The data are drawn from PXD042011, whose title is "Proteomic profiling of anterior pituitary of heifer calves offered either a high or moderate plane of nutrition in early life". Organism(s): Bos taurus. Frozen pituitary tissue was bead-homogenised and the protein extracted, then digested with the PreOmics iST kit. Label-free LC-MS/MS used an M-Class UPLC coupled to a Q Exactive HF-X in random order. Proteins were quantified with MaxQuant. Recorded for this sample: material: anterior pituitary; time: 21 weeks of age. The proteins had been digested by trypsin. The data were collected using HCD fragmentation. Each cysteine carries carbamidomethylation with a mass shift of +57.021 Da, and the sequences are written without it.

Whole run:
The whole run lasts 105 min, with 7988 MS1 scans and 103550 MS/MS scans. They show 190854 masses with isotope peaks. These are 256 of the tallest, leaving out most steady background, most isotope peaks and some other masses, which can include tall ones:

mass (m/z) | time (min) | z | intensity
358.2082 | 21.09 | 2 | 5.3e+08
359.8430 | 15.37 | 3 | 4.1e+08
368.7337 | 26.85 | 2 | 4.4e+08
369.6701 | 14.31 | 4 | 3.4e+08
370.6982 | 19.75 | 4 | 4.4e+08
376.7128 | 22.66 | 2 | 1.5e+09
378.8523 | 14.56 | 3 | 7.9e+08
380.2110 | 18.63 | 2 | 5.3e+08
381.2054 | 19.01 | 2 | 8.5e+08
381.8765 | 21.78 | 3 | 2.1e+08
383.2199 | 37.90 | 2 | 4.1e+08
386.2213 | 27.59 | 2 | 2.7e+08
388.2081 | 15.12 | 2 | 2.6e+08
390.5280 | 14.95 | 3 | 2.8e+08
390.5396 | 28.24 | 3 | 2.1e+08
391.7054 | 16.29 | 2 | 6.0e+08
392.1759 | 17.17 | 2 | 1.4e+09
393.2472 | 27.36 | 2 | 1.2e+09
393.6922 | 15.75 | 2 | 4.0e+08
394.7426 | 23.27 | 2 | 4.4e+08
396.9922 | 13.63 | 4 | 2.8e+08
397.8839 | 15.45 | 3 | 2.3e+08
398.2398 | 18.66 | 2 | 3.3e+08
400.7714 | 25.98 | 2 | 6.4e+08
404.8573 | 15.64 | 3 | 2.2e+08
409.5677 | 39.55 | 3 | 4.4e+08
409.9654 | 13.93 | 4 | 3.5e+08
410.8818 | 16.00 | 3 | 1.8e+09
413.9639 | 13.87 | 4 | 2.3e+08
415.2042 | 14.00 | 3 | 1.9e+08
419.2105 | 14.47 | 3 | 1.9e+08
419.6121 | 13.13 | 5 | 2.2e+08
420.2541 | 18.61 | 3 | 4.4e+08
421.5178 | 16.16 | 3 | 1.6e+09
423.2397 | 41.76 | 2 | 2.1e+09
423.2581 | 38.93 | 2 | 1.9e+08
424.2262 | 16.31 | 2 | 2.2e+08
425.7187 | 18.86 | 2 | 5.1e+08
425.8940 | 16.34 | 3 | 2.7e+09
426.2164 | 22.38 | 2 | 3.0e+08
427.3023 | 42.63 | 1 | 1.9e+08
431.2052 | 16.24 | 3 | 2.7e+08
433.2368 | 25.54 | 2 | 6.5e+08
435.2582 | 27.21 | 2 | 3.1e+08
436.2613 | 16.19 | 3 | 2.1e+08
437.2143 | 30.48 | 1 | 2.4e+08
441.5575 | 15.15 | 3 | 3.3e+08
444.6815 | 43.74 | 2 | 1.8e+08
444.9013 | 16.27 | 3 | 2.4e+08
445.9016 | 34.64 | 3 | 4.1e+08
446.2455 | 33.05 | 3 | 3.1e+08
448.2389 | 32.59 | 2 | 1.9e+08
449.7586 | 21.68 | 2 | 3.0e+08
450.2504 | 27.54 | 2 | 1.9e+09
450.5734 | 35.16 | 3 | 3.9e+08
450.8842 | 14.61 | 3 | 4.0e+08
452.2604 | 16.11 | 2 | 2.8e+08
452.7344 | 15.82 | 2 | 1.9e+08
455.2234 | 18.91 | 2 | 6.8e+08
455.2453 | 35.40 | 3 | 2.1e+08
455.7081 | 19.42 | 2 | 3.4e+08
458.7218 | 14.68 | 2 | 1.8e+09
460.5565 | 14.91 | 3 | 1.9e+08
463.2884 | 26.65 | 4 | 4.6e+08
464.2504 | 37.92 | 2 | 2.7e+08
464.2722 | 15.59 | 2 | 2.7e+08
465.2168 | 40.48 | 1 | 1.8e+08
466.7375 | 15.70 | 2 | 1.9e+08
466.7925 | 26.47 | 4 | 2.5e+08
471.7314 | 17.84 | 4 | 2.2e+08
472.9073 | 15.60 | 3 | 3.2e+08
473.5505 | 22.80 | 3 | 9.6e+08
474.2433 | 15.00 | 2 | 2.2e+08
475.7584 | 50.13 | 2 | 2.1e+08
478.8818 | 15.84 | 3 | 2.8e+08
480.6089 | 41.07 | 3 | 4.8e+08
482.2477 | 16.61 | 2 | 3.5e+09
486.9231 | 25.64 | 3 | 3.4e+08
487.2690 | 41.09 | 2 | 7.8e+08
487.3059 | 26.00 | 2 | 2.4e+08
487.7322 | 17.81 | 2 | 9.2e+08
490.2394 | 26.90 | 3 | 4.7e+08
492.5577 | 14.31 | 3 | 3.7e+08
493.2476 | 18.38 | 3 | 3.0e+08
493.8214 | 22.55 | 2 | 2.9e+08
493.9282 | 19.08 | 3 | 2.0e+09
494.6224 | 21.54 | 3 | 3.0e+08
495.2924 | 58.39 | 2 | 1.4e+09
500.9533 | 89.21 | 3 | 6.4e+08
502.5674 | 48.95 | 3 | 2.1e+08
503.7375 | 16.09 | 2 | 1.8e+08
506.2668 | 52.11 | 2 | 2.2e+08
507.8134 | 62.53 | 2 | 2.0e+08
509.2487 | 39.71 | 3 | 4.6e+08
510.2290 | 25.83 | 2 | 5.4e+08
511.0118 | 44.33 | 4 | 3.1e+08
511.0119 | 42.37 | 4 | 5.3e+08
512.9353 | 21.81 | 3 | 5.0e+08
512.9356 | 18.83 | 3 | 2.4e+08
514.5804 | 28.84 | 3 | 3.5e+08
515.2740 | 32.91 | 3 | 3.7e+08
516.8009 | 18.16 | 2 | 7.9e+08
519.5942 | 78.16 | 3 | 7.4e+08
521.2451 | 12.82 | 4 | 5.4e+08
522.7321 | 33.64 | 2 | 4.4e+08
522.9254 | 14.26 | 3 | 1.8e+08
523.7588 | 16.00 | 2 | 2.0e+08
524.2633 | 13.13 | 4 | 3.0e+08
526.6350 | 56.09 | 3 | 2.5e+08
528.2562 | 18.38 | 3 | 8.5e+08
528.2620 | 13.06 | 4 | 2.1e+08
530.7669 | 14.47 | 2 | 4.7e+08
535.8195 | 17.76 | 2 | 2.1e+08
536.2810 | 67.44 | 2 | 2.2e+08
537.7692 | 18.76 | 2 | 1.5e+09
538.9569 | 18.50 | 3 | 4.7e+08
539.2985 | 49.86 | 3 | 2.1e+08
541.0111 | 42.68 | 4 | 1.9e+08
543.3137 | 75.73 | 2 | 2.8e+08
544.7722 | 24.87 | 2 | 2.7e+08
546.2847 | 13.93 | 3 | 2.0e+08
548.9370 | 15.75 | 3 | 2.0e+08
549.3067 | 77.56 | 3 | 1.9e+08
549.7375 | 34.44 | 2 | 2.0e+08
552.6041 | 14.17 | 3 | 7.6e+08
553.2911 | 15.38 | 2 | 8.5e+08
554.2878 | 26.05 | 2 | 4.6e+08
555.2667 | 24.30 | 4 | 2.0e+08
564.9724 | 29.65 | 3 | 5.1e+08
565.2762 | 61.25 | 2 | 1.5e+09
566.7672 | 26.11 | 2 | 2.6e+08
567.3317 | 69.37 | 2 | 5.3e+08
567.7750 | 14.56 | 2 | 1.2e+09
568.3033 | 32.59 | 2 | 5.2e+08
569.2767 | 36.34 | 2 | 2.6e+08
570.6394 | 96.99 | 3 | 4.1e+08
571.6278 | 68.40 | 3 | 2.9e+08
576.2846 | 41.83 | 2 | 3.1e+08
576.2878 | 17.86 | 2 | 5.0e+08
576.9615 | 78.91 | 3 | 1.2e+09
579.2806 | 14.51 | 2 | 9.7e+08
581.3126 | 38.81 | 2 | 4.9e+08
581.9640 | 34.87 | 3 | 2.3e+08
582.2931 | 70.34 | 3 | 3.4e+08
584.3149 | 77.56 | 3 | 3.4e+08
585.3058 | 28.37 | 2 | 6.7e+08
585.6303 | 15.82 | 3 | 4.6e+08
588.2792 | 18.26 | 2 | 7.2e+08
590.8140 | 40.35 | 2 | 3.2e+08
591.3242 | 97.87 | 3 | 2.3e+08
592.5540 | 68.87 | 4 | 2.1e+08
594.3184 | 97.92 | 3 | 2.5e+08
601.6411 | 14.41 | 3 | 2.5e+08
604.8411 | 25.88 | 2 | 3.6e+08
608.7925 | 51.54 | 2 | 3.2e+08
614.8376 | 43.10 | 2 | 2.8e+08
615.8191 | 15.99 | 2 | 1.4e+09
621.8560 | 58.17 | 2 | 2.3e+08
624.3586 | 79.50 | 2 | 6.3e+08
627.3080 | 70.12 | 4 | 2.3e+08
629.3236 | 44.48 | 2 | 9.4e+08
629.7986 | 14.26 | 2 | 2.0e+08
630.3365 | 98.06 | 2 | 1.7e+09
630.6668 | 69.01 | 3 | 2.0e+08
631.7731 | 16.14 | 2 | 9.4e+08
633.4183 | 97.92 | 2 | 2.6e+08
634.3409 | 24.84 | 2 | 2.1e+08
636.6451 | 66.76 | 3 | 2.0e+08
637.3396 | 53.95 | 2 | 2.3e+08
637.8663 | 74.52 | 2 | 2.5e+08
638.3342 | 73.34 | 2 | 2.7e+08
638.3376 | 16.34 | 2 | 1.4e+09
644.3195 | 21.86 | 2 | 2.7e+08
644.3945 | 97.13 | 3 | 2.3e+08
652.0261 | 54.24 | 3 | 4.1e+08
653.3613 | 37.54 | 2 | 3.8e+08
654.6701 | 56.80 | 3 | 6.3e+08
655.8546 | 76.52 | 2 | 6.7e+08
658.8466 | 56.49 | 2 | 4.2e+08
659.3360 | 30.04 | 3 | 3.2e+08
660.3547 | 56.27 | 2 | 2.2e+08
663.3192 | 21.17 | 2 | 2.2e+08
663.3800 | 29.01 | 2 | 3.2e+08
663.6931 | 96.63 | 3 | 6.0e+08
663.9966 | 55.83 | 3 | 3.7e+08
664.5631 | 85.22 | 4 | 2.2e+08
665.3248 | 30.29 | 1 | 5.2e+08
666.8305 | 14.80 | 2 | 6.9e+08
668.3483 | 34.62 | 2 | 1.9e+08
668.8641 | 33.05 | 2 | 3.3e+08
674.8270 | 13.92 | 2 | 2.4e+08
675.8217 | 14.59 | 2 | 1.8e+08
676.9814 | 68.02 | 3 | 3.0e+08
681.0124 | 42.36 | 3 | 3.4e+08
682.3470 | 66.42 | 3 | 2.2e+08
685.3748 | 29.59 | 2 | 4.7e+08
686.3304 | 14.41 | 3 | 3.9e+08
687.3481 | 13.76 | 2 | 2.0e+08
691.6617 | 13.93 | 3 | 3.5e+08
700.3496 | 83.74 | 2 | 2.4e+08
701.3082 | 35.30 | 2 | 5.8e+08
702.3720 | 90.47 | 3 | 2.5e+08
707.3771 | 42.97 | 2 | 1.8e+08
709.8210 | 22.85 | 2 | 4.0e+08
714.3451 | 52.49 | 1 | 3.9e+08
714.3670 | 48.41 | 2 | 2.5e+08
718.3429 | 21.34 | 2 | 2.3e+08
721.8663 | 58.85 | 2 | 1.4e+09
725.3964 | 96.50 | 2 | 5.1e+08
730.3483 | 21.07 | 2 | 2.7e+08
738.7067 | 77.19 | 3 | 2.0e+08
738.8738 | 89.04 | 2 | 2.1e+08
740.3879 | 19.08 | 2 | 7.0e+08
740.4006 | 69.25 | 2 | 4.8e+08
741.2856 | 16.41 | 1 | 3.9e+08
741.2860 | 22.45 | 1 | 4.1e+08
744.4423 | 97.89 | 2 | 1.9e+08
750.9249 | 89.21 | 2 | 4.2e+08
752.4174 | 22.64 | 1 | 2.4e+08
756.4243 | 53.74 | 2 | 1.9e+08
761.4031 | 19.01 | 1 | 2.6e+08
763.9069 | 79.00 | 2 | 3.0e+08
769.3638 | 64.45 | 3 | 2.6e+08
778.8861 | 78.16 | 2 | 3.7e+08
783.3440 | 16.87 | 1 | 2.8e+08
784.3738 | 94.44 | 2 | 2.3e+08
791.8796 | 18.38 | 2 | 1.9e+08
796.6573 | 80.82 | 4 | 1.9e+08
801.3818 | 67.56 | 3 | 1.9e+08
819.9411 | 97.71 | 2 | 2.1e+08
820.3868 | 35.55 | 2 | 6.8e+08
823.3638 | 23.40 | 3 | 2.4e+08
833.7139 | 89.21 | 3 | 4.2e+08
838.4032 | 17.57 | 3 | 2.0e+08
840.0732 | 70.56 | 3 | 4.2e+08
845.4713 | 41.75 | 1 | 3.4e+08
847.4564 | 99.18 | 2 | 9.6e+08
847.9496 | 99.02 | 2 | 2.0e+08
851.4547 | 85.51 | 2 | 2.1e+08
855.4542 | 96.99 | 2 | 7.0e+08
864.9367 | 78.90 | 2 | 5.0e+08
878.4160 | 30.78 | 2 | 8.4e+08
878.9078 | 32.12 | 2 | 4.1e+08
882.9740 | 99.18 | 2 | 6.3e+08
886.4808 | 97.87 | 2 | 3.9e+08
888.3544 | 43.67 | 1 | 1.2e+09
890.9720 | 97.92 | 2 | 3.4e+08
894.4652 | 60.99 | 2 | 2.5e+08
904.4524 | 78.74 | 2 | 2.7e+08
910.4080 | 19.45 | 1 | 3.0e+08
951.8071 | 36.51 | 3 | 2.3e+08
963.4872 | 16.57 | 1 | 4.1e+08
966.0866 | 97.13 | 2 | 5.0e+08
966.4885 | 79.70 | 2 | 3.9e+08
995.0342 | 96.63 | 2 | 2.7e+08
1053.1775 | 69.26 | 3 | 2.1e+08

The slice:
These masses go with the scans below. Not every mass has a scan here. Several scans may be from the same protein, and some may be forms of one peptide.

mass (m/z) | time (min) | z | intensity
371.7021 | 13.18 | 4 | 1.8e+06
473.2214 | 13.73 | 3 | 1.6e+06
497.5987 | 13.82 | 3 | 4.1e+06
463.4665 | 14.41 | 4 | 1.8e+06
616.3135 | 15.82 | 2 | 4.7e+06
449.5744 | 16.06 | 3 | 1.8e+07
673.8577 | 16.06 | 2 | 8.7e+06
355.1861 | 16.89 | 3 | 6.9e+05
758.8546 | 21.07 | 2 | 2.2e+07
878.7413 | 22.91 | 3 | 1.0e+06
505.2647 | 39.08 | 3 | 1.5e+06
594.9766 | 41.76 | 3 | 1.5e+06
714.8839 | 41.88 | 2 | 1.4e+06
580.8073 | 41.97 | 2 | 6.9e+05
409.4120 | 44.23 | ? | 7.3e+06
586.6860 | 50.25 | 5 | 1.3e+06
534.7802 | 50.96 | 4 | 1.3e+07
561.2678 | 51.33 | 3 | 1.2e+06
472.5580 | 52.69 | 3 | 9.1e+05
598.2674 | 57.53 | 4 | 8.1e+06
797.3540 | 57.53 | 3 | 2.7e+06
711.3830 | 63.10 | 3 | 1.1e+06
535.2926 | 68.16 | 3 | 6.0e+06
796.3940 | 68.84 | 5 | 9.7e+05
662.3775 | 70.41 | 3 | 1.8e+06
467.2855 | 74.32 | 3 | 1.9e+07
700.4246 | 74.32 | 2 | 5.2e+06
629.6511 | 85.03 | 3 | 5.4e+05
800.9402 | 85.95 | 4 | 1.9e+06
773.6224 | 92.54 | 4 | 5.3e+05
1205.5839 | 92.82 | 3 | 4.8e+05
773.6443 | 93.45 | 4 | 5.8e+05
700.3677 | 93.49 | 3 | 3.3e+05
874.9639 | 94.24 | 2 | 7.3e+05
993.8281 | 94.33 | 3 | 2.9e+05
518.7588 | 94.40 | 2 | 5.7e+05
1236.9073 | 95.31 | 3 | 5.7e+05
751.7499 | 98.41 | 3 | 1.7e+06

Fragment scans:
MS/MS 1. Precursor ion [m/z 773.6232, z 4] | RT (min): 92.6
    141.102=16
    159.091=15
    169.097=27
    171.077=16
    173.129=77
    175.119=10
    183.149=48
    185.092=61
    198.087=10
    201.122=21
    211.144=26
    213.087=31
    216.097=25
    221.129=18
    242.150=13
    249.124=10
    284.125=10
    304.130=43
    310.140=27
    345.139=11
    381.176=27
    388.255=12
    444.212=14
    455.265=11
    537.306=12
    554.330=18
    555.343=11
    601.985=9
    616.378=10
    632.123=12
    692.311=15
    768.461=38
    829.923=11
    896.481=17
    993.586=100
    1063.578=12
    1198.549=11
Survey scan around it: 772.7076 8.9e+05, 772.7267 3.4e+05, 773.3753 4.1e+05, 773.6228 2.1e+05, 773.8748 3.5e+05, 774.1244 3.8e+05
Assignment: unassigned

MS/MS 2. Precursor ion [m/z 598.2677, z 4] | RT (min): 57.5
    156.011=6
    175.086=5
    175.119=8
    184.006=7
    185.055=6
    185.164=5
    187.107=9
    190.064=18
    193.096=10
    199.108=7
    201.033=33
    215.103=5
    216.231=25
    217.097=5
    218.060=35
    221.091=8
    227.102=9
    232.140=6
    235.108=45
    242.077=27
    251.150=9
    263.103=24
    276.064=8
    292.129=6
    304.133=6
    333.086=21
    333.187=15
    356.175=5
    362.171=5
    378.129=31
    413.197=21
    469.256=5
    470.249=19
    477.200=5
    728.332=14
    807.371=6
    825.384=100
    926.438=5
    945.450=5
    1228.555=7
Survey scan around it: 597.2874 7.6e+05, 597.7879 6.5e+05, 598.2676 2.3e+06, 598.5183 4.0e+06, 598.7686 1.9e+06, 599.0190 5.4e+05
Assignment: GCDFDVFAHITNSTPEEHTGR
Confidence: 99%
Fragment matches:
| m/z | ion |
|---|---|
| 175.12 | y1+ |
| 232.14 | y2+ |
| 333.19 | y3+ |
| 470.25 | y4+ |
| 728.33 | y6+ |
| 825.38 | y7+ |
| 413.20 | y7++ |
| 926.44 | y8+ |
| 1228.56 | y11+ |
| 218.06 | b2+ |
| 333.09 | b3+ |
| 807.37 | y7-H2O+ |
| 190.06 | a2+ |
| 187.11 | internal DV-CO |
| 199.11 | internal TP |
| 215.10 | internal DV |
| 227.10 | internal PE |
| 235.11 | internal DF-CO |
| 251.15 | internal HI |
| 263.10 | internal DF |
| 276.06 | internal CD |
| 362.17 | internal FDV |
| 378.13 | internal DFD |
| 469.26 | internal FAHI |
| 477.20 | internal DFDV |

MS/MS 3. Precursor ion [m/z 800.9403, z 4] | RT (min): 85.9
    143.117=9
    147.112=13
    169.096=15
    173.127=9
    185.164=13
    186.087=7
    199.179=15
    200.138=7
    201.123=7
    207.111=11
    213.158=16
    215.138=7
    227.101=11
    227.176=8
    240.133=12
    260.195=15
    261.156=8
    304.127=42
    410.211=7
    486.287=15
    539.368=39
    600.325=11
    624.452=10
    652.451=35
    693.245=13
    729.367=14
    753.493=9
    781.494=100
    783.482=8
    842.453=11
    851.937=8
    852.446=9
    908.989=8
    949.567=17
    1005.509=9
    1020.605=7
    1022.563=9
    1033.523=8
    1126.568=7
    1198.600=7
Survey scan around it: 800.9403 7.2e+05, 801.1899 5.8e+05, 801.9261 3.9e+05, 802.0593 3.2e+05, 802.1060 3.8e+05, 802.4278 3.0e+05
Assignment: VRGLLIEPAANSYLLAERDIYLENPEIK picked at isotope +1
Confidence: 90%
Fragment matches:
| m/z | ion |
|---|---|
| 147.11 | y1+ |
| 260.20 | y2+ |
| 486.29 | y4+ |
| 600.33 | y5+ |
| 729.37 | y6+ |
| 842.45 | y7+ |
| 1005.51 | y8+ |
| 851.94 | y14++ |
| 1033.52 | y17++ |
| 539.37 | b5+ |
| 652.45 | b6+ |
| 781.49 | b7+ |
| 949.57 | b9+ |
| 1020.61 | b10+ |
| 624.45 | a6+ |
| 753.49 | a7+ |
| 169.10 | internal PA |
| 186.09 | internal AN |
| 227.10 | internal EP |
| 240.13 | internal PAA |
| 852.45 | y14++ 13C |

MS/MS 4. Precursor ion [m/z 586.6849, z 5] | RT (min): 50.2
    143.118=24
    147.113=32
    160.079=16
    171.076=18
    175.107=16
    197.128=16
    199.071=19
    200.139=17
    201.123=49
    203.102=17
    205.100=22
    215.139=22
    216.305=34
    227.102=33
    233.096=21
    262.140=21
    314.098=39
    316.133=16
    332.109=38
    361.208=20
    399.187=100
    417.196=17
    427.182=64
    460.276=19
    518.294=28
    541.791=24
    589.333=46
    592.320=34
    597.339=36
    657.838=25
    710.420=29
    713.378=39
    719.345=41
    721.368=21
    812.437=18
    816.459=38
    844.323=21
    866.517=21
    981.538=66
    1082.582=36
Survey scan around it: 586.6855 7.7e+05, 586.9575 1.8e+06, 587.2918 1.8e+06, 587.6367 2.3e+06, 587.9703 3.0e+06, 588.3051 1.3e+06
Assignment: AADHLVNVEVPKADSDDDPEVGAGLHMK
Confidence: 60%
Alternative assignments: something else (40%)
Fragment matches:
| m/z | ion |
|---|---|
| 147.11 | y1+ |
| 713.38 | y7+ |
| 812.44 | y8+ |
| 721.37 | b7+ |

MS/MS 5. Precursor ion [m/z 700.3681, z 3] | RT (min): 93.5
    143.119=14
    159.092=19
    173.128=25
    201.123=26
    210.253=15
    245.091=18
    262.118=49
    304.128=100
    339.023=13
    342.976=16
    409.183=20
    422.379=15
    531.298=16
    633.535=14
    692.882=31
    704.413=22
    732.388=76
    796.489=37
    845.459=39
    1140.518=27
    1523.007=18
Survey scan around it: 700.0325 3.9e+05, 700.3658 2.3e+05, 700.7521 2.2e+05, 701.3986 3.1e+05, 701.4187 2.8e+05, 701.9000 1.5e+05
Assignment: FNFPYKIDDILGATDLQK picked at isotope +1
Confidence: 90%
Fragment matches:
| m/z | ion |
|---|---|
| 732.39 | y7+ |
| 845.46 | y8+ |
| 262.12 | b2+ |
| 409.18 | b3+ |
| 1140.52 | b9+ |
| 245.09 | b2-NH3+ |

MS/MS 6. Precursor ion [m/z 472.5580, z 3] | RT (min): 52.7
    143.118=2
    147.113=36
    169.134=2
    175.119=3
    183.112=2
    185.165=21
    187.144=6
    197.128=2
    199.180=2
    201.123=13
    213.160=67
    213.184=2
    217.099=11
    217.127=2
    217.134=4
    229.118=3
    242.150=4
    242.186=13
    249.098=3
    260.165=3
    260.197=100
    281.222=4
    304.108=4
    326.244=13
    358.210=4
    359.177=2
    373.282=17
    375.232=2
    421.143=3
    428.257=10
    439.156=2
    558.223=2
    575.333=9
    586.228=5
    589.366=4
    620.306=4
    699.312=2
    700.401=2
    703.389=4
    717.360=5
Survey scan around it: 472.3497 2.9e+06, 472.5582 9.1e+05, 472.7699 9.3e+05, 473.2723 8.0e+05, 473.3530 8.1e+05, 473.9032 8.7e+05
Assignment: EHGDFLPFDGPGK
Confidence: 99%
Fragment matches:
| m/z | ion |
|---|---|
| 147.11 | y1+ |
| 358.21 | y4+ |
| 620.31 | y6+ |
| 717.36 | y7+ |
| 439.16 | b4+ |
| 586.23 | b5+ |
| 699.31 | b6+ |
| 249.10 | b2-H2O+ |

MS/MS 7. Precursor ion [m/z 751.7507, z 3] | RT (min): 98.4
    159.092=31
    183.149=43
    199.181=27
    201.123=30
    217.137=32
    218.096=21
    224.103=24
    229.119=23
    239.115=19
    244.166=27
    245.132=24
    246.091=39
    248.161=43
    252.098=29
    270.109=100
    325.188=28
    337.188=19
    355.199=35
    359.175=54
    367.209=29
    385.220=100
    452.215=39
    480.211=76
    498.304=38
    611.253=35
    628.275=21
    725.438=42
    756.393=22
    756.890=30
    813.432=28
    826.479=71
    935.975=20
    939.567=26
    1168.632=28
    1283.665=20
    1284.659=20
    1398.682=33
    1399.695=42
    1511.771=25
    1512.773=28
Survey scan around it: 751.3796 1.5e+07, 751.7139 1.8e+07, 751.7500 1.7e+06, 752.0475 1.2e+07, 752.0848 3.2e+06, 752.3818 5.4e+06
Assignment: VEWAALLEAADHLHLIQVPK
Confidence: 45%
Alternative assignments: something else (55%)
Fragment matches:
| m/z | ion |
|---|---|
| 244.17 | y2+ |
| 229.12 | b2+ |
| 201.12 | a2+ |
| 159.09 | imm. W |
Likely also present: DGPLNMILDDGGDLTNLIHTK [z=3] - y2+ 248.16, b3+ 270.11, y3+ 385.22, y4+ 498.30, b6+ 628.28, y7+ 826.48, y8+ 939.57, y11+ 1168.63, y12+ 1283.67, y13+ 1398.68, y14+ 1511.77

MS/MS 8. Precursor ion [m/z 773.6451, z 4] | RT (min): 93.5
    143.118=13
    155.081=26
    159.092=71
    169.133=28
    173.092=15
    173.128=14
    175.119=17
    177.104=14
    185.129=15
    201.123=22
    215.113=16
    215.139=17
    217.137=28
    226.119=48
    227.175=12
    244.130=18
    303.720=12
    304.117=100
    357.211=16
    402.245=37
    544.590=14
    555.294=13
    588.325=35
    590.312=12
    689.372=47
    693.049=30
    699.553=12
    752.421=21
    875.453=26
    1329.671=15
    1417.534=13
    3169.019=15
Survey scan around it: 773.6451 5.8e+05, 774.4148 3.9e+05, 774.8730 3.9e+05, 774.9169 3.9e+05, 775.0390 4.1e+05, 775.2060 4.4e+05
Assignment: ATALSQGSASGLWTPHHVETALWTWAVGR picked at isotope +1
Confidence: 90%
Fragment matches:
| m/z | ion |
|---|---|
| 175.12 | y1+ |
| 402.25 | y4+ |
| 588.33 | y5+ |
| 689.37 | y6+ |
| 875.45 | y7+ |
| 173.09 | b2+ |
| 244.13 | b3+ |
| 357.21 | b4+ |
| 215.11 | y2-NH3+ |
| 155.08 | b2-H2O+ |
| 226.12 | b3-H2O+ |
| 173.13 | internal LS-CO |
| 185.13 | internal AL |
| 201.12 | internal LS |
| 159.09 | imm. W |

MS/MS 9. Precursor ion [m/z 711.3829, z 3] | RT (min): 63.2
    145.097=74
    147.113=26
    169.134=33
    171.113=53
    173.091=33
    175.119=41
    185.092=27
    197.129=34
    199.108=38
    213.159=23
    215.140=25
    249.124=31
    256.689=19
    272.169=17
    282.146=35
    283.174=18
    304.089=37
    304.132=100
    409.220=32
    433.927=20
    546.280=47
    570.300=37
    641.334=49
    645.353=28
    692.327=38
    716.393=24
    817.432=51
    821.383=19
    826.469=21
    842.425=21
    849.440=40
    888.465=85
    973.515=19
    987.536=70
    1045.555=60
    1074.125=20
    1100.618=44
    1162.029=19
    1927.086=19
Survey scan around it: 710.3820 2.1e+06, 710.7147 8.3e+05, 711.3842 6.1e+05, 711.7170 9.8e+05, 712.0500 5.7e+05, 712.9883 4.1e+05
Assignment: TAPTTTGTSTLLVATAVHAYR
Confidence: 99%
Fragment matches:
| m/z | ion |
|---|---|
| 175.12 | y1+ |
| 409.22 | y3+ |
| 546.28 | y4+ |
| 645.35 | y5+ |
| 716.39 | y6+ |
| 817.43 | y7+ |
| 888.47 | y8+ |
| 987.54 | y9+ |
| 1100.62 | y10+ |
| 173.09 | b2+ |
| 145.10 | a2+ |

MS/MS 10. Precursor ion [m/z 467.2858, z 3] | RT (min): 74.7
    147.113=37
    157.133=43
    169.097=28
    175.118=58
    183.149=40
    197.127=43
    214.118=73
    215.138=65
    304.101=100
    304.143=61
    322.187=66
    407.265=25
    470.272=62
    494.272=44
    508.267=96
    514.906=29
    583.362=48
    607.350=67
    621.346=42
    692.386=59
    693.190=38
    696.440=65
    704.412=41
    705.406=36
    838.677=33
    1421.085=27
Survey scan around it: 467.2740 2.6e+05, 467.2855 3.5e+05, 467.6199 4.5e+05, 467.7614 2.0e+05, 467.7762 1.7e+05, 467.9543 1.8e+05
Assignment: VRVDLLPLYVGR
Confidence: 99%
Fragment matches:
| m/z | ion |
|---|---|
| 175.12 | y1+ |
| 494.27 | y4+ |
| 607.35 | y5+ |
| 704.41 | y6+ |
| 470.27 | b4+ |
| 583.36 | b5+ |
| 696.44 | b6+ |

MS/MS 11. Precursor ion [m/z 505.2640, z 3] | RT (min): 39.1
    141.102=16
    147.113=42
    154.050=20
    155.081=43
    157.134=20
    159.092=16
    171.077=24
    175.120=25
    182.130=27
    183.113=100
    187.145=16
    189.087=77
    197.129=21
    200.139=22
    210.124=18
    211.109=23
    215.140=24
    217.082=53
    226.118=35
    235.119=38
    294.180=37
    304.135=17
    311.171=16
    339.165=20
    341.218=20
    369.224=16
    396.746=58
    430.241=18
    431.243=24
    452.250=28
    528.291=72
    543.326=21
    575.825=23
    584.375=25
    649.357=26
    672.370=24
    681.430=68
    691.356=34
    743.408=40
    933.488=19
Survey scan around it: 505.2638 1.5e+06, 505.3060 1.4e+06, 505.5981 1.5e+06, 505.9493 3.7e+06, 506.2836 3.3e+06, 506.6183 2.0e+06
Assignment: SEFGSVDGPLPRPR
Confidence: 90%
Fragment matches:
| m/z | ion |
|---|---|
| 175.12 | y1+ |
| 396.75 | y7++ |
| 575.83 | y11++ |
| 649.36 | y12++ |
| 217.08 | b2+ |
| 189.09 | a2+ |
Likely also present: GPLAELPSAR [z=2] - b2+ 155.08, y4+ 430.24, y5+ 543.33, y6+ 672.37, y7+ 743.41

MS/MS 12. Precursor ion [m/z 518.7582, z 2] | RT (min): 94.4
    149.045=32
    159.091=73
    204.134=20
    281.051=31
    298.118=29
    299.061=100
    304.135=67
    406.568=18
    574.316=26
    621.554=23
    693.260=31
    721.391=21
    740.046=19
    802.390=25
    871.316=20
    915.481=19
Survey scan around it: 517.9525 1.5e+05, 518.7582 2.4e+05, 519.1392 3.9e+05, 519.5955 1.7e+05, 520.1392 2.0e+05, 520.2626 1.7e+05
Assignment: (ac)-SWFADLAGK
Confidence: 90%
Fragment matches:
| m/z | ion |
|---|---|
| 204.13 | y2+ |
| 574.32 | y6+ |
| 721.39 | y7+ |
| 298.12 | b2-H2O+ |
| 159.09 | imm. W |

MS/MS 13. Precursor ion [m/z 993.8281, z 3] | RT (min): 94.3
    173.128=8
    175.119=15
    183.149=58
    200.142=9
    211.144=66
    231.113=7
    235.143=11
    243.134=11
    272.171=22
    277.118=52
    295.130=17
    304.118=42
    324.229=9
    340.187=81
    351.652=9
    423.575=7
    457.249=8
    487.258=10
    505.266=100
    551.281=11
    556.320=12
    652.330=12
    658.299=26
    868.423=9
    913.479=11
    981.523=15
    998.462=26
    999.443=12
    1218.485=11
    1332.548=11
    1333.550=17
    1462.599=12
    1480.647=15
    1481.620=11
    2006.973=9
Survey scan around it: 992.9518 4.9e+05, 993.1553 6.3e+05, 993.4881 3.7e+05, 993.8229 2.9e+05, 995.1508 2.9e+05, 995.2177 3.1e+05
Assignment: MGQPMLPILPPQLDSNDSEIEDVNAPR picked at isotope +3
Confidence: 90%
Fragment matches:
| m/z | ion |
|---|---|
| 175.12 | y1+ |
| 272.17 | y2+ |
| 457.25 | y4+ |
| 556.32 | y5+ |
| 913.48 | y8+ |
| 998.46 | y18++ |
| 658.30 | b6+ |
| 981.52 | b9+ |

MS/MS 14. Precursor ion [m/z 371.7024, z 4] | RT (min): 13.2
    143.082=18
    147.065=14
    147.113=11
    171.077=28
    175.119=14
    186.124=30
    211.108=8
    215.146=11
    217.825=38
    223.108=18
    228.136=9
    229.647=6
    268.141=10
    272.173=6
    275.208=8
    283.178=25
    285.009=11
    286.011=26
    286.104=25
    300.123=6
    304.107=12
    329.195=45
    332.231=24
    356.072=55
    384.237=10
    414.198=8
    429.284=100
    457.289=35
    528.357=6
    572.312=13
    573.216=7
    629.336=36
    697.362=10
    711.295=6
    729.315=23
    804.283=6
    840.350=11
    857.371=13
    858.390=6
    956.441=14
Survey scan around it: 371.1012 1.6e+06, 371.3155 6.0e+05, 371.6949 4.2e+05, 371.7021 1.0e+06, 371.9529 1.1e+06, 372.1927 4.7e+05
Assignment: VQRPSEGSDVPGKK
Confidence: 99%
Fragment matches:
| m/z | ion |
|---|---|
| 147.11 | y1+ |
| 275.21 | y2+ |
| 332.23 | y3+ |
| 429.28 | y4+ |
| 215.15 | y4++ |
| 528.36 | y5+ |
| 228.14 | b2+ |
| 384.24 | b3+ |
| 697.36 | b6+ |
| 956.44 | b9+ |
| 211.11 | b2-NH3+ |
| 283.18 | internal PGK |
| 573.22 | internal PSEGSD |

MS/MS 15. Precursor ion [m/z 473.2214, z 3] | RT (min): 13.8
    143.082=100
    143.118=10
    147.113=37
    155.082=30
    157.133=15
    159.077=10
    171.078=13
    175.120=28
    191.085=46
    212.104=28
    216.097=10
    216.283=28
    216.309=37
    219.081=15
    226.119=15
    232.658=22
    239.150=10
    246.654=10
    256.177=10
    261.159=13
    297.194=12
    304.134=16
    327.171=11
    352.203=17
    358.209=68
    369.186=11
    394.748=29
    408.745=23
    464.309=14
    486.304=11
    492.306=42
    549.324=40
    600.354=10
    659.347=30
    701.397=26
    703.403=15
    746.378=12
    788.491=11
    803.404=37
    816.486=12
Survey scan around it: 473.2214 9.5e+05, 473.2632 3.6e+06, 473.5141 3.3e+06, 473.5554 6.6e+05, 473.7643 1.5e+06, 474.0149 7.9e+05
Assignment: SMTSAHGSPSVNSR
Confidence: 90%
Fragment matches:
| m/z | ion |
|---|---|
| 175.12 | y1+ |
| 659.35 | y6+ |
| 746.38 | y7+ |
| 803.40 | y8+ |
| 219.08 | b2+ |
| 191.09 | a2+ |
Likely also present: VRVHGPGIQSGTTNKPNK [z=4] - y1+ 147.11, b2+ 256.18, y2+ 261.16, y3+ 358.21, y4+ 486.30, b4+ 492.31, b5+ 549.32, y6+ 701.40, b7+ 703.40, b8+ 816.49

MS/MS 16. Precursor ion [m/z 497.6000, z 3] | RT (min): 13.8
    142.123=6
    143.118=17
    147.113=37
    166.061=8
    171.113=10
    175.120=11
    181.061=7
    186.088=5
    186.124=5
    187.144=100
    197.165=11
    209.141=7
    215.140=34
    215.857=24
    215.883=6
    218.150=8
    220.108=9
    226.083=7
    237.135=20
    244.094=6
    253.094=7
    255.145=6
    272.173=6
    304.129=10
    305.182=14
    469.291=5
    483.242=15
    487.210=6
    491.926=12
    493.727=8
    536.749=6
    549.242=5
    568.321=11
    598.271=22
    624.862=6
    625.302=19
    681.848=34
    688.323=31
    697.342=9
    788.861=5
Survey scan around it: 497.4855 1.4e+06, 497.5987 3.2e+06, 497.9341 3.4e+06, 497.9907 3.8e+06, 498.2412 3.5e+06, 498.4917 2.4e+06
Assignment: KLEEDRSSLQSAK
Confidence: 70%
Alternative assignments: something else (30%)
Fragment matches:
| m/z | ion |
|---|---|
| 147.11 | y1+ |
| 218.15 | y2+ |
| 305.18 | y3+ |
| 625.30 | y11++ |
| 681.85 | y12++ |
| 483.24 | b4-NH3+ |
| 598.27 | b5-NH3+ |
| 491.93 | precursor-NH3+++ |

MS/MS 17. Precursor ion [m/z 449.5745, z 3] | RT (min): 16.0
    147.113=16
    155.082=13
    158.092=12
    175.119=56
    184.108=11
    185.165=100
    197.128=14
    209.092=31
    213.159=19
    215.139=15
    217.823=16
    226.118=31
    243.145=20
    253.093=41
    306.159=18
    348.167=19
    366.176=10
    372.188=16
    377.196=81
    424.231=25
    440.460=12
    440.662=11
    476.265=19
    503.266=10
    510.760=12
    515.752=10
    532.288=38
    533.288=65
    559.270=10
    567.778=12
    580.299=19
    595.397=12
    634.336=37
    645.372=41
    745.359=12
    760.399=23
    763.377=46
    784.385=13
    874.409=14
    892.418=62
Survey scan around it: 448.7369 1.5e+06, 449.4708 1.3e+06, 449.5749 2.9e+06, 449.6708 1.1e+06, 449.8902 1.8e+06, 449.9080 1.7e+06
Assignment: LVNKEETGVAMR
Confidence: 99%
Fragment matches:
| m/z | ion |
|---|---|
| 175.12 | y1+ |
| 306.16 | y2+ |
| 377.20 | y3+ |
| 476.27 | y4+ |
| 533.29 | y5+ |
| 634.34 | y6+ |
| 763.38 | y7+ |
| 892.42 | y8+ |
| 510.76 | y9++ |
| 567.78 | y10++ |
| 213.16 | b2+ |
| 158.09 | y1-NH3+ |
| 745.36 | y7-H2O+ |
| 874.41 | y8-H2O+ |
| 559.27 | y10-NH3++ |
| 185.17 | a2+ |
| 243.15 | internal NK |
| 372.19 | internal NKE |

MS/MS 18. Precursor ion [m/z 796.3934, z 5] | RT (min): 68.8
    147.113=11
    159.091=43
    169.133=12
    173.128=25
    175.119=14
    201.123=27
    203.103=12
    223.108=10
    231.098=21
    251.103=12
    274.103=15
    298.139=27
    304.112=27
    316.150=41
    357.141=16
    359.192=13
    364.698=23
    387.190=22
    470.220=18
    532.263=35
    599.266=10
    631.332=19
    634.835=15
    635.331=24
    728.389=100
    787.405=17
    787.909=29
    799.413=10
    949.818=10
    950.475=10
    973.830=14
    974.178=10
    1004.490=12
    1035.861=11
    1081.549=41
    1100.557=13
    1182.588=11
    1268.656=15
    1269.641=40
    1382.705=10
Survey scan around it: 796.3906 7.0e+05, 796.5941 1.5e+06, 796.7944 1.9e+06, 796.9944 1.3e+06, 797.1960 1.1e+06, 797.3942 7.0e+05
Assignment: LSDATEEGAWAAVAADQRDSTLSLHLSTPANAPVGHYR
Confidence: 90%
Fragment matches:
| m/z | ion |
|---|---|
| 175.12 | y1+ |
| 532.26 | y4+ |
| 631.33 | y5+ |
| 728.39 | y6+ |
| 364.70 | y6++ |
| 799.41 | y7+ |
| 1081.55 | y10+ |
| 1182.59 | y11+ |
| 1269.64 | y12+ |
| 635.33 | y12++ |
| 1382.71 | y13+ |
| 949.82 | y27+++ |
| 201.12 | b2+ |
| 316.15 | b3+ |
| 387.19 | b4+ |
| 298.14 | b3-H2O+ |
| 470.22 | b5-H2O+ |
| 599.27 | b6-H2O+ |
| 173.13 | a2+ |
| 359.19 | a4+ |
| 203.10 | internal TE-CO |
| 231.10 | internal TE |
| 274.10 | internal SDA |
| 304.11 | internal DST |
| 159.09 | imm. W |

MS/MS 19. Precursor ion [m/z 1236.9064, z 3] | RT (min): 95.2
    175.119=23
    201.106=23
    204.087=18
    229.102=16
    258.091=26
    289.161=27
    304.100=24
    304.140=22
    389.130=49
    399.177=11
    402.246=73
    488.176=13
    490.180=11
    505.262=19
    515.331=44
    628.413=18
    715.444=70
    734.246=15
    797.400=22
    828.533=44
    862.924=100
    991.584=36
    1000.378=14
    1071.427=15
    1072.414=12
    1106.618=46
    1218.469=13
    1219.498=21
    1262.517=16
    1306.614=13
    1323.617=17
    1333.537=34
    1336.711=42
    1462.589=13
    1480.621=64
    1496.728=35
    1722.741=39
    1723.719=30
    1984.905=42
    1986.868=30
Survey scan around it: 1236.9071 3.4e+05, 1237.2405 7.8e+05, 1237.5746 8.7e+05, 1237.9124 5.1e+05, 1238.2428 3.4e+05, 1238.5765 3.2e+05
Assignment: none found

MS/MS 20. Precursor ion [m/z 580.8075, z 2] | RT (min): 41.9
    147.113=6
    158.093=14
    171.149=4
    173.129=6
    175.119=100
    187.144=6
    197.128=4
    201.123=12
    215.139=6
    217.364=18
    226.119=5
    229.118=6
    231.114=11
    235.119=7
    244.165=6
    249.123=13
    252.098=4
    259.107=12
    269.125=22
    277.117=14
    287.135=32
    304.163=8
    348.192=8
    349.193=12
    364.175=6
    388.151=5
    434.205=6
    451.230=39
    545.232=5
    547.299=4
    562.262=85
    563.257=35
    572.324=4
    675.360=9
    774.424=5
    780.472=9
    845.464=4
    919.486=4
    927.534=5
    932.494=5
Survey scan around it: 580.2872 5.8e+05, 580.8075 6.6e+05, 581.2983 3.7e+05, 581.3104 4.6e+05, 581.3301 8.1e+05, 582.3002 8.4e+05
Assignment: LDSAVQMAGLR
Confidence: 99%
Fragment matches:
| m/z | ion |
|---|---|
| 175.12 | y1+ |
| 547.30 | y5+ |
| 675.36 | y6+ |
| 774.42 | y7+ |
| 845.46 | y8+ |
| 932.49 | y9+ |
| 229.12 | b2+ |
| 158.09 | y1-NH3+ |
| 201.12 | a2+ |

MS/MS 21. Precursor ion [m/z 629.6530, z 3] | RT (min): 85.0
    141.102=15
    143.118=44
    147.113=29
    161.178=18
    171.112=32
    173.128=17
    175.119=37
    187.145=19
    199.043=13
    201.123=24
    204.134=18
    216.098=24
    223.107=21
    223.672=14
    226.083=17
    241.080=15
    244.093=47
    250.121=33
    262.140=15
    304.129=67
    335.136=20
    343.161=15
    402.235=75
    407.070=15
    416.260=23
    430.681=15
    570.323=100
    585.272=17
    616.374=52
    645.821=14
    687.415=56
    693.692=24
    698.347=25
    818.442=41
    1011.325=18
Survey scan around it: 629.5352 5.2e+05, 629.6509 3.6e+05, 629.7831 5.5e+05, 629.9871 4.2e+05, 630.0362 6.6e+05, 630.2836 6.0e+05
Assignment: NEVQNLNQEMASLLQR
Confidence: 99%
Fragment matches:
| m/z | ion |
|---|---|
| 175.12 | y1+ |
| 416.26 | y3+ |
| 616.37 | y5+ |
| 687.42 | y6+ |
| 818.44 | y7+ |
| 244.09 | b2+ |
| 343.16 | b3+ |
| 585.27 | b5+ |
| 698.35 | b6+ |
| 226.08 | b2-H2O+ |
| 216.10 | a2+ |

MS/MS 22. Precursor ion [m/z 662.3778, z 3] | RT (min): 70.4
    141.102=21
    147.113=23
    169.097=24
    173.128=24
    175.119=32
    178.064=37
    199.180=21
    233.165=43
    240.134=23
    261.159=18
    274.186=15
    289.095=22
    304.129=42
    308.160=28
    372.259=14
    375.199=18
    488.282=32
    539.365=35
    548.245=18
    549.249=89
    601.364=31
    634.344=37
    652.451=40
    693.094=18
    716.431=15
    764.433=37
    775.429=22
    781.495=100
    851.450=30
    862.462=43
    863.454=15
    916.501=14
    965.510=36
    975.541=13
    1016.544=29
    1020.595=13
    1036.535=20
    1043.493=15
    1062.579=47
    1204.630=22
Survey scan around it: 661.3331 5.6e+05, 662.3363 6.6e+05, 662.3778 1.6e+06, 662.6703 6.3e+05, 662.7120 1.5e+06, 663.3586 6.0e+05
Assignment: VRGLLIEPAANSYLLAER
Confidence: 99%
Fragment matches:
| m/z | ion |
|---|---|
| 175.12 | y1+ |
| 375.20 | y3+ |
| 488.28 | y4+ |
| 601.36 | y5+ |
| 764.43 | y6+ |
| 851.45 | y7+ |
| 965.51 | y8+ |
| 1036.54 | y9+ |
| 1204.63 | y11+ |
| 539.37 | b5+ |
| 652.45 | b6+ |
| 781.50 | b7+ |
| 240.13 | internal PAA |

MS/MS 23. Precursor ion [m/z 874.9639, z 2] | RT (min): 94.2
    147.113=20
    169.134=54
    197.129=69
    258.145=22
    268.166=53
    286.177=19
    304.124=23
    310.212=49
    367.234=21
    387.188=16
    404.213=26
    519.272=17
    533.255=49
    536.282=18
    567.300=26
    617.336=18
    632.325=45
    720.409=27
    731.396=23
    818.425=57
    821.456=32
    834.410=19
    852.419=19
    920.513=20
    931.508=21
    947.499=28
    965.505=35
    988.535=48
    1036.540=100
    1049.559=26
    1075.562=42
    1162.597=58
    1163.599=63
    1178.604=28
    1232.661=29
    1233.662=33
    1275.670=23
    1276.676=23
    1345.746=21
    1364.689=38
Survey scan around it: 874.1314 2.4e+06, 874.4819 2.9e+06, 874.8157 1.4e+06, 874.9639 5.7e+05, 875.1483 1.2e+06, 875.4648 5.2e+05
Assignment: ALTVWEEVTPLTFSR
Confidence: 99%
Fragment matches:
| m/z | ion |
|---|---|
| 720.41 | y6+ |
| 821.46 | y7+ |
| 920.51 | y8+ |
| 1049.56 | y9+ |
| 1178.60 | y10+ |
| 1364.69 | y11+ |
| 286.18 | b3+ |
| 268.17 | b3-H2O+ |
| 367.23 | b4-H2O+ |
Likely also present: AVDHINTTIAPVLISSGLSVVEQEK [z=3] - y1+ 147.11, y3+ 404.21, y4+ 533.26, b5+ 536.28, y5+ 632.33, y6+ 731.40, y7+ 818.43, b8+ 852.42, y8+ 931.51, b9+ 965.51, y9+ 988.54, b10+ 1036.54, y10+ 1075.56, y11+ 1162.60, b12+ 1232.66, b13+ 1345.75

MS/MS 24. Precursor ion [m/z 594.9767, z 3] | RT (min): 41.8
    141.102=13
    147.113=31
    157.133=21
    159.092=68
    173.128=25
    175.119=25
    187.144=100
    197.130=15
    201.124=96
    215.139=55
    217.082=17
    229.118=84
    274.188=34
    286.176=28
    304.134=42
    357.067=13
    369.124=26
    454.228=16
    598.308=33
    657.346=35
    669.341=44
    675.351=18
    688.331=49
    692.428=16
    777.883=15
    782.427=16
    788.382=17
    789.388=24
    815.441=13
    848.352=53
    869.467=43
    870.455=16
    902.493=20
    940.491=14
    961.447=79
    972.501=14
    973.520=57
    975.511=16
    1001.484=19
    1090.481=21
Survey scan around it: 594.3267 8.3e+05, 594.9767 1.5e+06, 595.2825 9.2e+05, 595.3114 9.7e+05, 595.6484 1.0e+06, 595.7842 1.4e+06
Assignment: RWVSQWASLAANHTR
Confidence: 99%
Fragment matches:
| m/z | ion |
|---|---|
| 175.12 | y1+ |
| 598.31 | y5+ |
| 669.34 | y6+ |
| 782.43 | y7+ |
| 869.47 | y8+ |
| 940.49 | y9+ |
| 657.35 | b5+ |
| 1001.48 | b8+ |
| 159.09 | imm. W |
Likely also present: VELCSFSGYK [z=2] - y1+ 147.11, b2+ 229.12, y4+ 454.23, y6+ 688.33, y8+ 961.45, y9+ 1090.48

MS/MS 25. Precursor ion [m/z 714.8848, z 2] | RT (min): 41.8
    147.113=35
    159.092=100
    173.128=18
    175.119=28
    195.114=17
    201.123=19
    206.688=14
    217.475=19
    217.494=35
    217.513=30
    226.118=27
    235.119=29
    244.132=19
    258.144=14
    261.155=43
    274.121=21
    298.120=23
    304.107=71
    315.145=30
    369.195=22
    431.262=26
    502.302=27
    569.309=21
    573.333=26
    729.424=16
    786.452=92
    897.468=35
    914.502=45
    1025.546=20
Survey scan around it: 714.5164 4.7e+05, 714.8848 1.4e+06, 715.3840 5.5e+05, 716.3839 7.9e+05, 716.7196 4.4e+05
Assignment: LSWQQGGVAAAVNK
Confidence: 99%
Fragment matches:
| m/z | ion |
|---|---|
| 147.11 | y1+ |
| 261.16 | y2+ |
| 431.26 | y4+ |
| 502.30 | y5+ |
| 573.33 | y6+ |
| 729.42 | y8+ |
| 786.45 | y9+ |
| 914.50 | y10+ |
| 201.12 | b2+ |
| 244.13 | y2-NH3+ |
| 897.47 | y10-NH3+ |
| 1025.55 | y11-NH3+ |
| 369.20 | b3-H2O+ |
| 173.13 | a2+ |
| 315.15 | internal WQ |
| 159.09 | imm. W |

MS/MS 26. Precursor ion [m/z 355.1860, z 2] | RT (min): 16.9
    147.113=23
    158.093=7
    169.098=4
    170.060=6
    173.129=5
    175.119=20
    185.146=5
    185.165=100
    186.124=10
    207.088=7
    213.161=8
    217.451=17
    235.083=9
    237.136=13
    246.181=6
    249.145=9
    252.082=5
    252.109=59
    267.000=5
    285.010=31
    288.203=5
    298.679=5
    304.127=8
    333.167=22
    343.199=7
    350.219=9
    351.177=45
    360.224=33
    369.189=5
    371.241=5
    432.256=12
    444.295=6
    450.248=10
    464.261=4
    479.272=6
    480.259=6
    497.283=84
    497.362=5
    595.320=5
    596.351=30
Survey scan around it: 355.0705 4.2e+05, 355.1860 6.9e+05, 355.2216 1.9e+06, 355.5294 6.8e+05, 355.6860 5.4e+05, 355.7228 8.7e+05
Assignment: GGYSGLR
Confidence: 85%
Alternative assignments: something else (15%)
Fragment matches:
| m/z | ion |
|---|---|
| 175.12 | y1+ |
| 288.20 | y2+ |
| 432.26 | y4+ |
| 595.32 | y5+ |
| 158.09 | y1-NH3+ |

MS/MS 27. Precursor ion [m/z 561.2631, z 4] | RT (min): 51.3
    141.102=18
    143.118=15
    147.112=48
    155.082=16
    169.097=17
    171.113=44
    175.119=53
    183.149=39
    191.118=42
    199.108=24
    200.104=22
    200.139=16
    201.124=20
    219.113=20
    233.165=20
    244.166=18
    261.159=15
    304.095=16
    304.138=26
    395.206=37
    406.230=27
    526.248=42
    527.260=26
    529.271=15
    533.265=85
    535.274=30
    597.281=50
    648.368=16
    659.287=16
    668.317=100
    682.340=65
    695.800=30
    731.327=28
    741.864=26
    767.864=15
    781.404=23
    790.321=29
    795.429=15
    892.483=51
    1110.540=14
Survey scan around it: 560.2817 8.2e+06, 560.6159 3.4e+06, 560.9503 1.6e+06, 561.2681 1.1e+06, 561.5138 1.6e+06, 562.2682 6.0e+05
Assignment: DGSGSVEHHELNQAIAAMGYR
Confidence: 90%
Fragment matches:
| m/z | ion |
|---|---|
| 175.12 | y1+ |
| 395.21 | y3+ |
| 526.25 | y4+ |
| 597.28 | y5+ |
| 668.32 | y6+ |
| 781.40 | y7+ |
| 695.80 | b13++ |
| 731.33 | b14++ |
Likely also present: FADTHSMPLFETSAK [z=3] - y1+ 147.11, b2+ 219.11, y4+ 406.23, y5+ 535.27, y6+ 682.34, b7+ 790.32, y7+ 795.43, y8+ 892.48

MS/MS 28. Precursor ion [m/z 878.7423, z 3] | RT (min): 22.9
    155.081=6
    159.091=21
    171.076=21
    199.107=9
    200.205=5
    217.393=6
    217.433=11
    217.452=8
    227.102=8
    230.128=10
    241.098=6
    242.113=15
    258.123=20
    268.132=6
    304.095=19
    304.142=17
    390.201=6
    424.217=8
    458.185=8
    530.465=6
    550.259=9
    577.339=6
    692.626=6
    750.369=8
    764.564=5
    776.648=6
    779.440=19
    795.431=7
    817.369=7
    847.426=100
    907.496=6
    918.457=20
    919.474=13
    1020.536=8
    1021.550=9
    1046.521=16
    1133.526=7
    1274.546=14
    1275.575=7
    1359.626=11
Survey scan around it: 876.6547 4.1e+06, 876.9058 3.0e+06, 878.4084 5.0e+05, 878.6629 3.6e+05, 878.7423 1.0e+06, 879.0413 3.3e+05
Assignment: WASEASGKPSASDPESGAAPTVNSSSR picked at isotope +1
Confidence: 90%
Fragment matches:
| m/z | ion |
|---|---|
| 550.26 | y5+ |
| 750.37 | y7+ |
| 847.43 | y8+ |
| 424.22 | y8++ |
| 918.46 | y9+ |
| 1046.52 | y11+ |
| 1359.63 | y14+ |
| 258.12 | b2+ |
| 817.37 | b8+ |
| 1274.55 | b13+ |
| 230.13 | a2+ |
| 199.11 | internal PT |
| 227.10 | internal PE |
| 458.19 | internal PSASD |
| 159.09 | imm. W |

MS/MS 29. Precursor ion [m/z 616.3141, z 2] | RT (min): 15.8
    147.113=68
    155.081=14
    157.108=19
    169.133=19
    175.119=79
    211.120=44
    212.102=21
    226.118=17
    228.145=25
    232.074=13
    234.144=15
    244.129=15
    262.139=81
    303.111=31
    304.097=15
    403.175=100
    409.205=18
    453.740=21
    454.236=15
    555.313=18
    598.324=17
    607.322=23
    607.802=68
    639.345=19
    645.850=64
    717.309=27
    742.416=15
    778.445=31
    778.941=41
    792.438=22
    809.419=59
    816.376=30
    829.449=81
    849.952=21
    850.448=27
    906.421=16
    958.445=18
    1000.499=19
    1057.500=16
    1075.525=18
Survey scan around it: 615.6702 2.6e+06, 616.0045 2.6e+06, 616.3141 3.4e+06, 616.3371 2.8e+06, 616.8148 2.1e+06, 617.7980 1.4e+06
Assignment: RMDSPASAAAVR
Confidence: 99%
Fragment matches:
| m/z | ion |
|---|---|
| 175.12 | y1+ |
| 742.42 | y8+ |
| 829.45 | y9+ |
| 1075.53 | y11+ |
| 403.18 | b3+ |
| 816.38 | b8+ |
| 958.45 | b10+ |
| 1057.50 | b11+ |
| 157.11 | y1-H2O+ |
| 607.80 | precursor-NH3++ |

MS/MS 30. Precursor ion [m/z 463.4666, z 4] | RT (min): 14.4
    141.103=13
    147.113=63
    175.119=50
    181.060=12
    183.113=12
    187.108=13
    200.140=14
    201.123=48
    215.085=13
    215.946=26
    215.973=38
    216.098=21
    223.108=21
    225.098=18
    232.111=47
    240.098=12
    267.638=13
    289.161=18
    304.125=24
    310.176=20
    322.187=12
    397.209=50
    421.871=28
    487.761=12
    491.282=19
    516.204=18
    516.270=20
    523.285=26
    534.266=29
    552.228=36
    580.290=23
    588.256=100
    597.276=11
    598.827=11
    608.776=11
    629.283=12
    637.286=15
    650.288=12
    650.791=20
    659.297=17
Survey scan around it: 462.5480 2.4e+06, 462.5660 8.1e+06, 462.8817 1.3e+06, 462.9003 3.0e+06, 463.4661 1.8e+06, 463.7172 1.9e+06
Assignment: CVGRDDREDITHSYK
Confidence: 99%
Fragment matches:
| m/z | ion |
|---|---|
| 147.11 | y1+ |
| 310.18 | y2+ |
| 397.21 | y3+ |
| 534.27 | y4+ |
| 267.64 | y4++ |
| 421.87 | y10+++ |
| 588.26 | b5+ |
| 552.23 | b9++ |
| 608.78 | b10++ |
| 659.30 | b11++ |
| 650.29 | b11-H2O++ |
| 650.79 | b11-NH3++ |
| 232.11 | a2+ |
| 225.10 | internal HS |
| 516.20 | internal DDRE |

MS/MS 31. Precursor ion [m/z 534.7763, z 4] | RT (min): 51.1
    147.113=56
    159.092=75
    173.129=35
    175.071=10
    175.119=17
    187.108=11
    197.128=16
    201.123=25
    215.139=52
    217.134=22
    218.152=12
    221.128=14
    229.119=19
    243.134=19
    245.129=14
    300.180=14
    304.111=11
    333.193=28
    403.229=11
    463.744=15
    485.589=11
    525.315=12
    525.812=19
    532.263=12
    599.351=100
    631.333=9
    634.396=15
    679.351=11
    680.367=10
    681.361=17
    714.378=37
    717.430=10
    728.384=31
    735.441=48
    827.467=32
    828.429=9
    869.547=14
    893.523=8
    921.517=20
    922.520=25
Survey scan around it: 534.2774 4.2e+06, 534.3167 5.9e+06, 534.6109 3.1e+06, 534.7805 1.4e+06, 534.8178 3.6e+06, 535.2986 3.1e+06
Against scan 18, this peptide measures about 1841.85 Da lighter. Shared peaks include that scan's y1+, y4+, y5+ and y6+.
Assignment: DSTLSLHLSTPANAPVGHYR
Confidence: 90%
Fragment matches:
| m/z | ion |
|---|---|
| 175.12 | y1+ |
| 532.26 | y4+ |
| 631.33 | y5+ |
| 728.38 | y6+ |
| 304.11 | b3+ |
| 175.07 | a2+ |

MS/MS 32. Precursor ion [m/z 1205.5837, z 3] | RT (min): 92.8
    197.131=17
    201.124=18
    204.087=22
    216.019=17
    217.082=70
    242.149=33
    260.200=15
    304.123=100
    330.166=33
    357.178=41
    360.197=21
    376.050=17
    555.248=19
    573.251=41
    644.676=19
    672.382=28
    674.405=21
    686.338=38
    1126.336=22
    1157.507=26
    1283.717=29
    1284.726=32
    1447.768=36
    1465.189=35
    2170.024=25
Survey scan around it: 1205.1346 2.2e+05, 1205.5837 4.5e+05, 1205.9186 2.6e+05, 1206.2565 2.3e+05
Assignment: SELQDIEAQQVSEAESAREQLQDLQDQIAGQR picked at isotope +2
Confidence: 55%
Alternative assignments: something else (45%)
Fragment matches:
| m/z | ion |
|---|---|
| 360.20 | y3+ |
| 672.38 | y6+ |
| 217.08 | b2+ |
| 330.17 | b3+ |
| 573.25 | b5+ |
| 686.34 | b6+ |
| 555.25 | b5-H2O+ |
| 242.15 | internal IAG |
| 357.18 | internal LQD |

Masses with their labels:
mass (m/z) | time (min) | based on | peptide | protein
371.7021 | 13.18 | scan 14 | VQRPSEGSDVPGKK | MIA3
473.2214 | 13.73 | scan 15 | SMTSAHGSPSVNSR | CEP170
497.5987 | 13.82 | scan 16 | KLEEDRSSLQSAK (uncertain) | MIA3, if the peptide is right
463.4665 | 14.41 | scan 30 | CVGRDDREDITHSYK | TGM2
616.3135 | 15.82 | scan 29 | RMDSPASAAAVR | AKR7A2
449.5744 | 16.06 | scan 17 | LVNKEETGVAMR | TGM2
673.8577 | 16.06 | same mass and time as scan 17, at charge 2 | LVNKEETGVAMR | TGM2
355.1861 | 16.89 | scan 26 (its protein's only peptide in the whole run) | GGYSGLR | MAN1A1 (rests on one peptide)
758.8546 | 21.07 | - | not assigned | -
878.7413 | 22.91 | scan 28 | WASEASGKPSASDPESGAAPTVNSSSR picked at isotope +1 | MIA3
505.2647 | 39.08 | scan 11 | SEFGSVDGPLPRPR | MIA3
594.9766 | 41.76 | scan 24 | RWVSQWASLAANHTR | CEP170
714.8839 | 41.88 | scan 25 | LSWQQGGVAAAVNK | MIA3
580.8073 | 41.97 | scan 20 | LDSAVQMAGLR | ARMCX1
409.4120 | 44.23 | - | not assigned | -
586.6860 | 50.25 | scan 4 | AADHLVNVEVPKADSDDDPEVGAGLHMK (uncertain) | MIA3, if the peptide is right
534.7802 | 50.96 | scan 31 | DSTLSLHLSTPANAPVGHYR | TGM2
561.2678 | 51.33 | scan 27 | DGSGSVEHHELNQAIAAMGYR | GCA
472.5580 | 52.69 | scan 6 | EHGDFLPFDGPGK | MMP3
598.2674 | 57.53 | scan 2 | GCDFDVFAHITNSTPEEHTGR | TGM2
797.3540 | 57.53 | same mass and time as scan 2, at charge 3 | GCDFDVFAHITNSTPEEHTGR | TGM2
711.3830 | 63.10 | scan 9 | TAPTTTGTSTLLVATAVHAYR | FKBP15
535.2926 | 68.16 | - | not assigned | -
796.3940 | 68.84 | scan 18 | LSDATEEGAWAAVAADQRDSTLSLHLSTPANAPVGHYR | TGM2
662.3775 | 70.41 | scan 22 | VRGLLIEPAANSYLLAER | TGM2
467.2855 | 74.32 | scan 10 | VRVDLLPLYVGR | TGM2
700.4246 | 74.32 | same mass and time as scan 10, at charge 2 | VRVDLLPLYVGR | TGM2
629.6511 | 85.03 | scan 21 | NEVQNLNQEMASLLQR | GOLGA5
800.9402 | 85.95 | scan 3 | VRGLLIEPAANSYLLAERDIYLENPEIK picked at isotope +1 | TGM2
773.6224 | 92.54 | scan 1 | not assigned | -
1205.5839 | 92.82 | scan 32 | SELQDIEAQQVSEAESAREQLQDLQDQIAGQR picked at isotope +2 (uncertain) | GOLGA5, if the peptide is right
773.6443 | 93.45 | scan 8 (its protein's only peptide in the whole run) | ATALSQGSASGLWTPHHVETALWTWAVGR picked at isotope +1 | Uncharacterized protein (F1MEN1) (rests on one peptide)
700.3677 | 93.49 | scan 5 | FNFPYKIDDILGATDLQK picked at isotope +1 | ARMCX1
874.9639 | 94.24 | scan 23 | ALTVWEEVTPLTFSR | MMP3
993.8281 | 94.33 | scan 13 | MGQPMLPILPPQLDSNDSEIEDVNAPR picked at isotope +3 | FKBP15
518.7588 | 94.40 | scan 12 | (ac)-SWFADLAGK | GOLGA5
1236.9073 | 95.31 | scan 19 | not assigned | -
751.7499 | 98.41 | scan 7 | VEWAALLEAADHLHLIQVPK (only a guess) | TRMT112, if the peptide is right

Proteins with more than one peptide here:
- Scans 2, 3, 10, 17, 18, 22, 30 and 31: 8 peptides of Protein-glutamine gamma-glutamyltransferase 2 (TGM2, P51176). These scans cover residues 79-116, 430-444, 465-476, 486-506, 563-590 and 650-661 of its 687 residues.
- Scans 5 and 20: 2 peptides of Armadillo repeat containing X-linked 1 (ARMCX1, Q17QN5). These scans cover residues 192-209 and 300-310 of its 453 residues.
- Scans 6 and 23: 2 peptides of Stromelysin-1 (MMP3, F1MTX6). These scans cover residues 137-151 and 167-179 of its 477 residues.
- Scans 9 and 13: 2 peptides of peptidylprolyl isomerase (FKBP15, A0AAA9TG77). These scans cover residues 64-84 and 371-397 of its 1193 residues.
- Scans 11, 14, 25 and 28: 4 peptides of Transport and Golgi organization protein 1 homolog (MIA3, Q0VC16). These scans cover residues 654-667, 818-831 and 1699-1739 of its 1905 residues. Scans 4 and 16 may belong here too.
- Scans 12 and 21: 2 peptides of Golgin subfamily A member 5 (GOLGA5, A5D7A5). These scans cover residues 2-10 and 237-252 of its 732 residues. Scan 32 may belong here too.
- Scans 15 and 24: 2 peptides of Centrosomal protein of 170 kDa (CEP170, A0A3Q1MBV9). These scans cover residues 644-658 and 1279-1292 of its 1647 residues.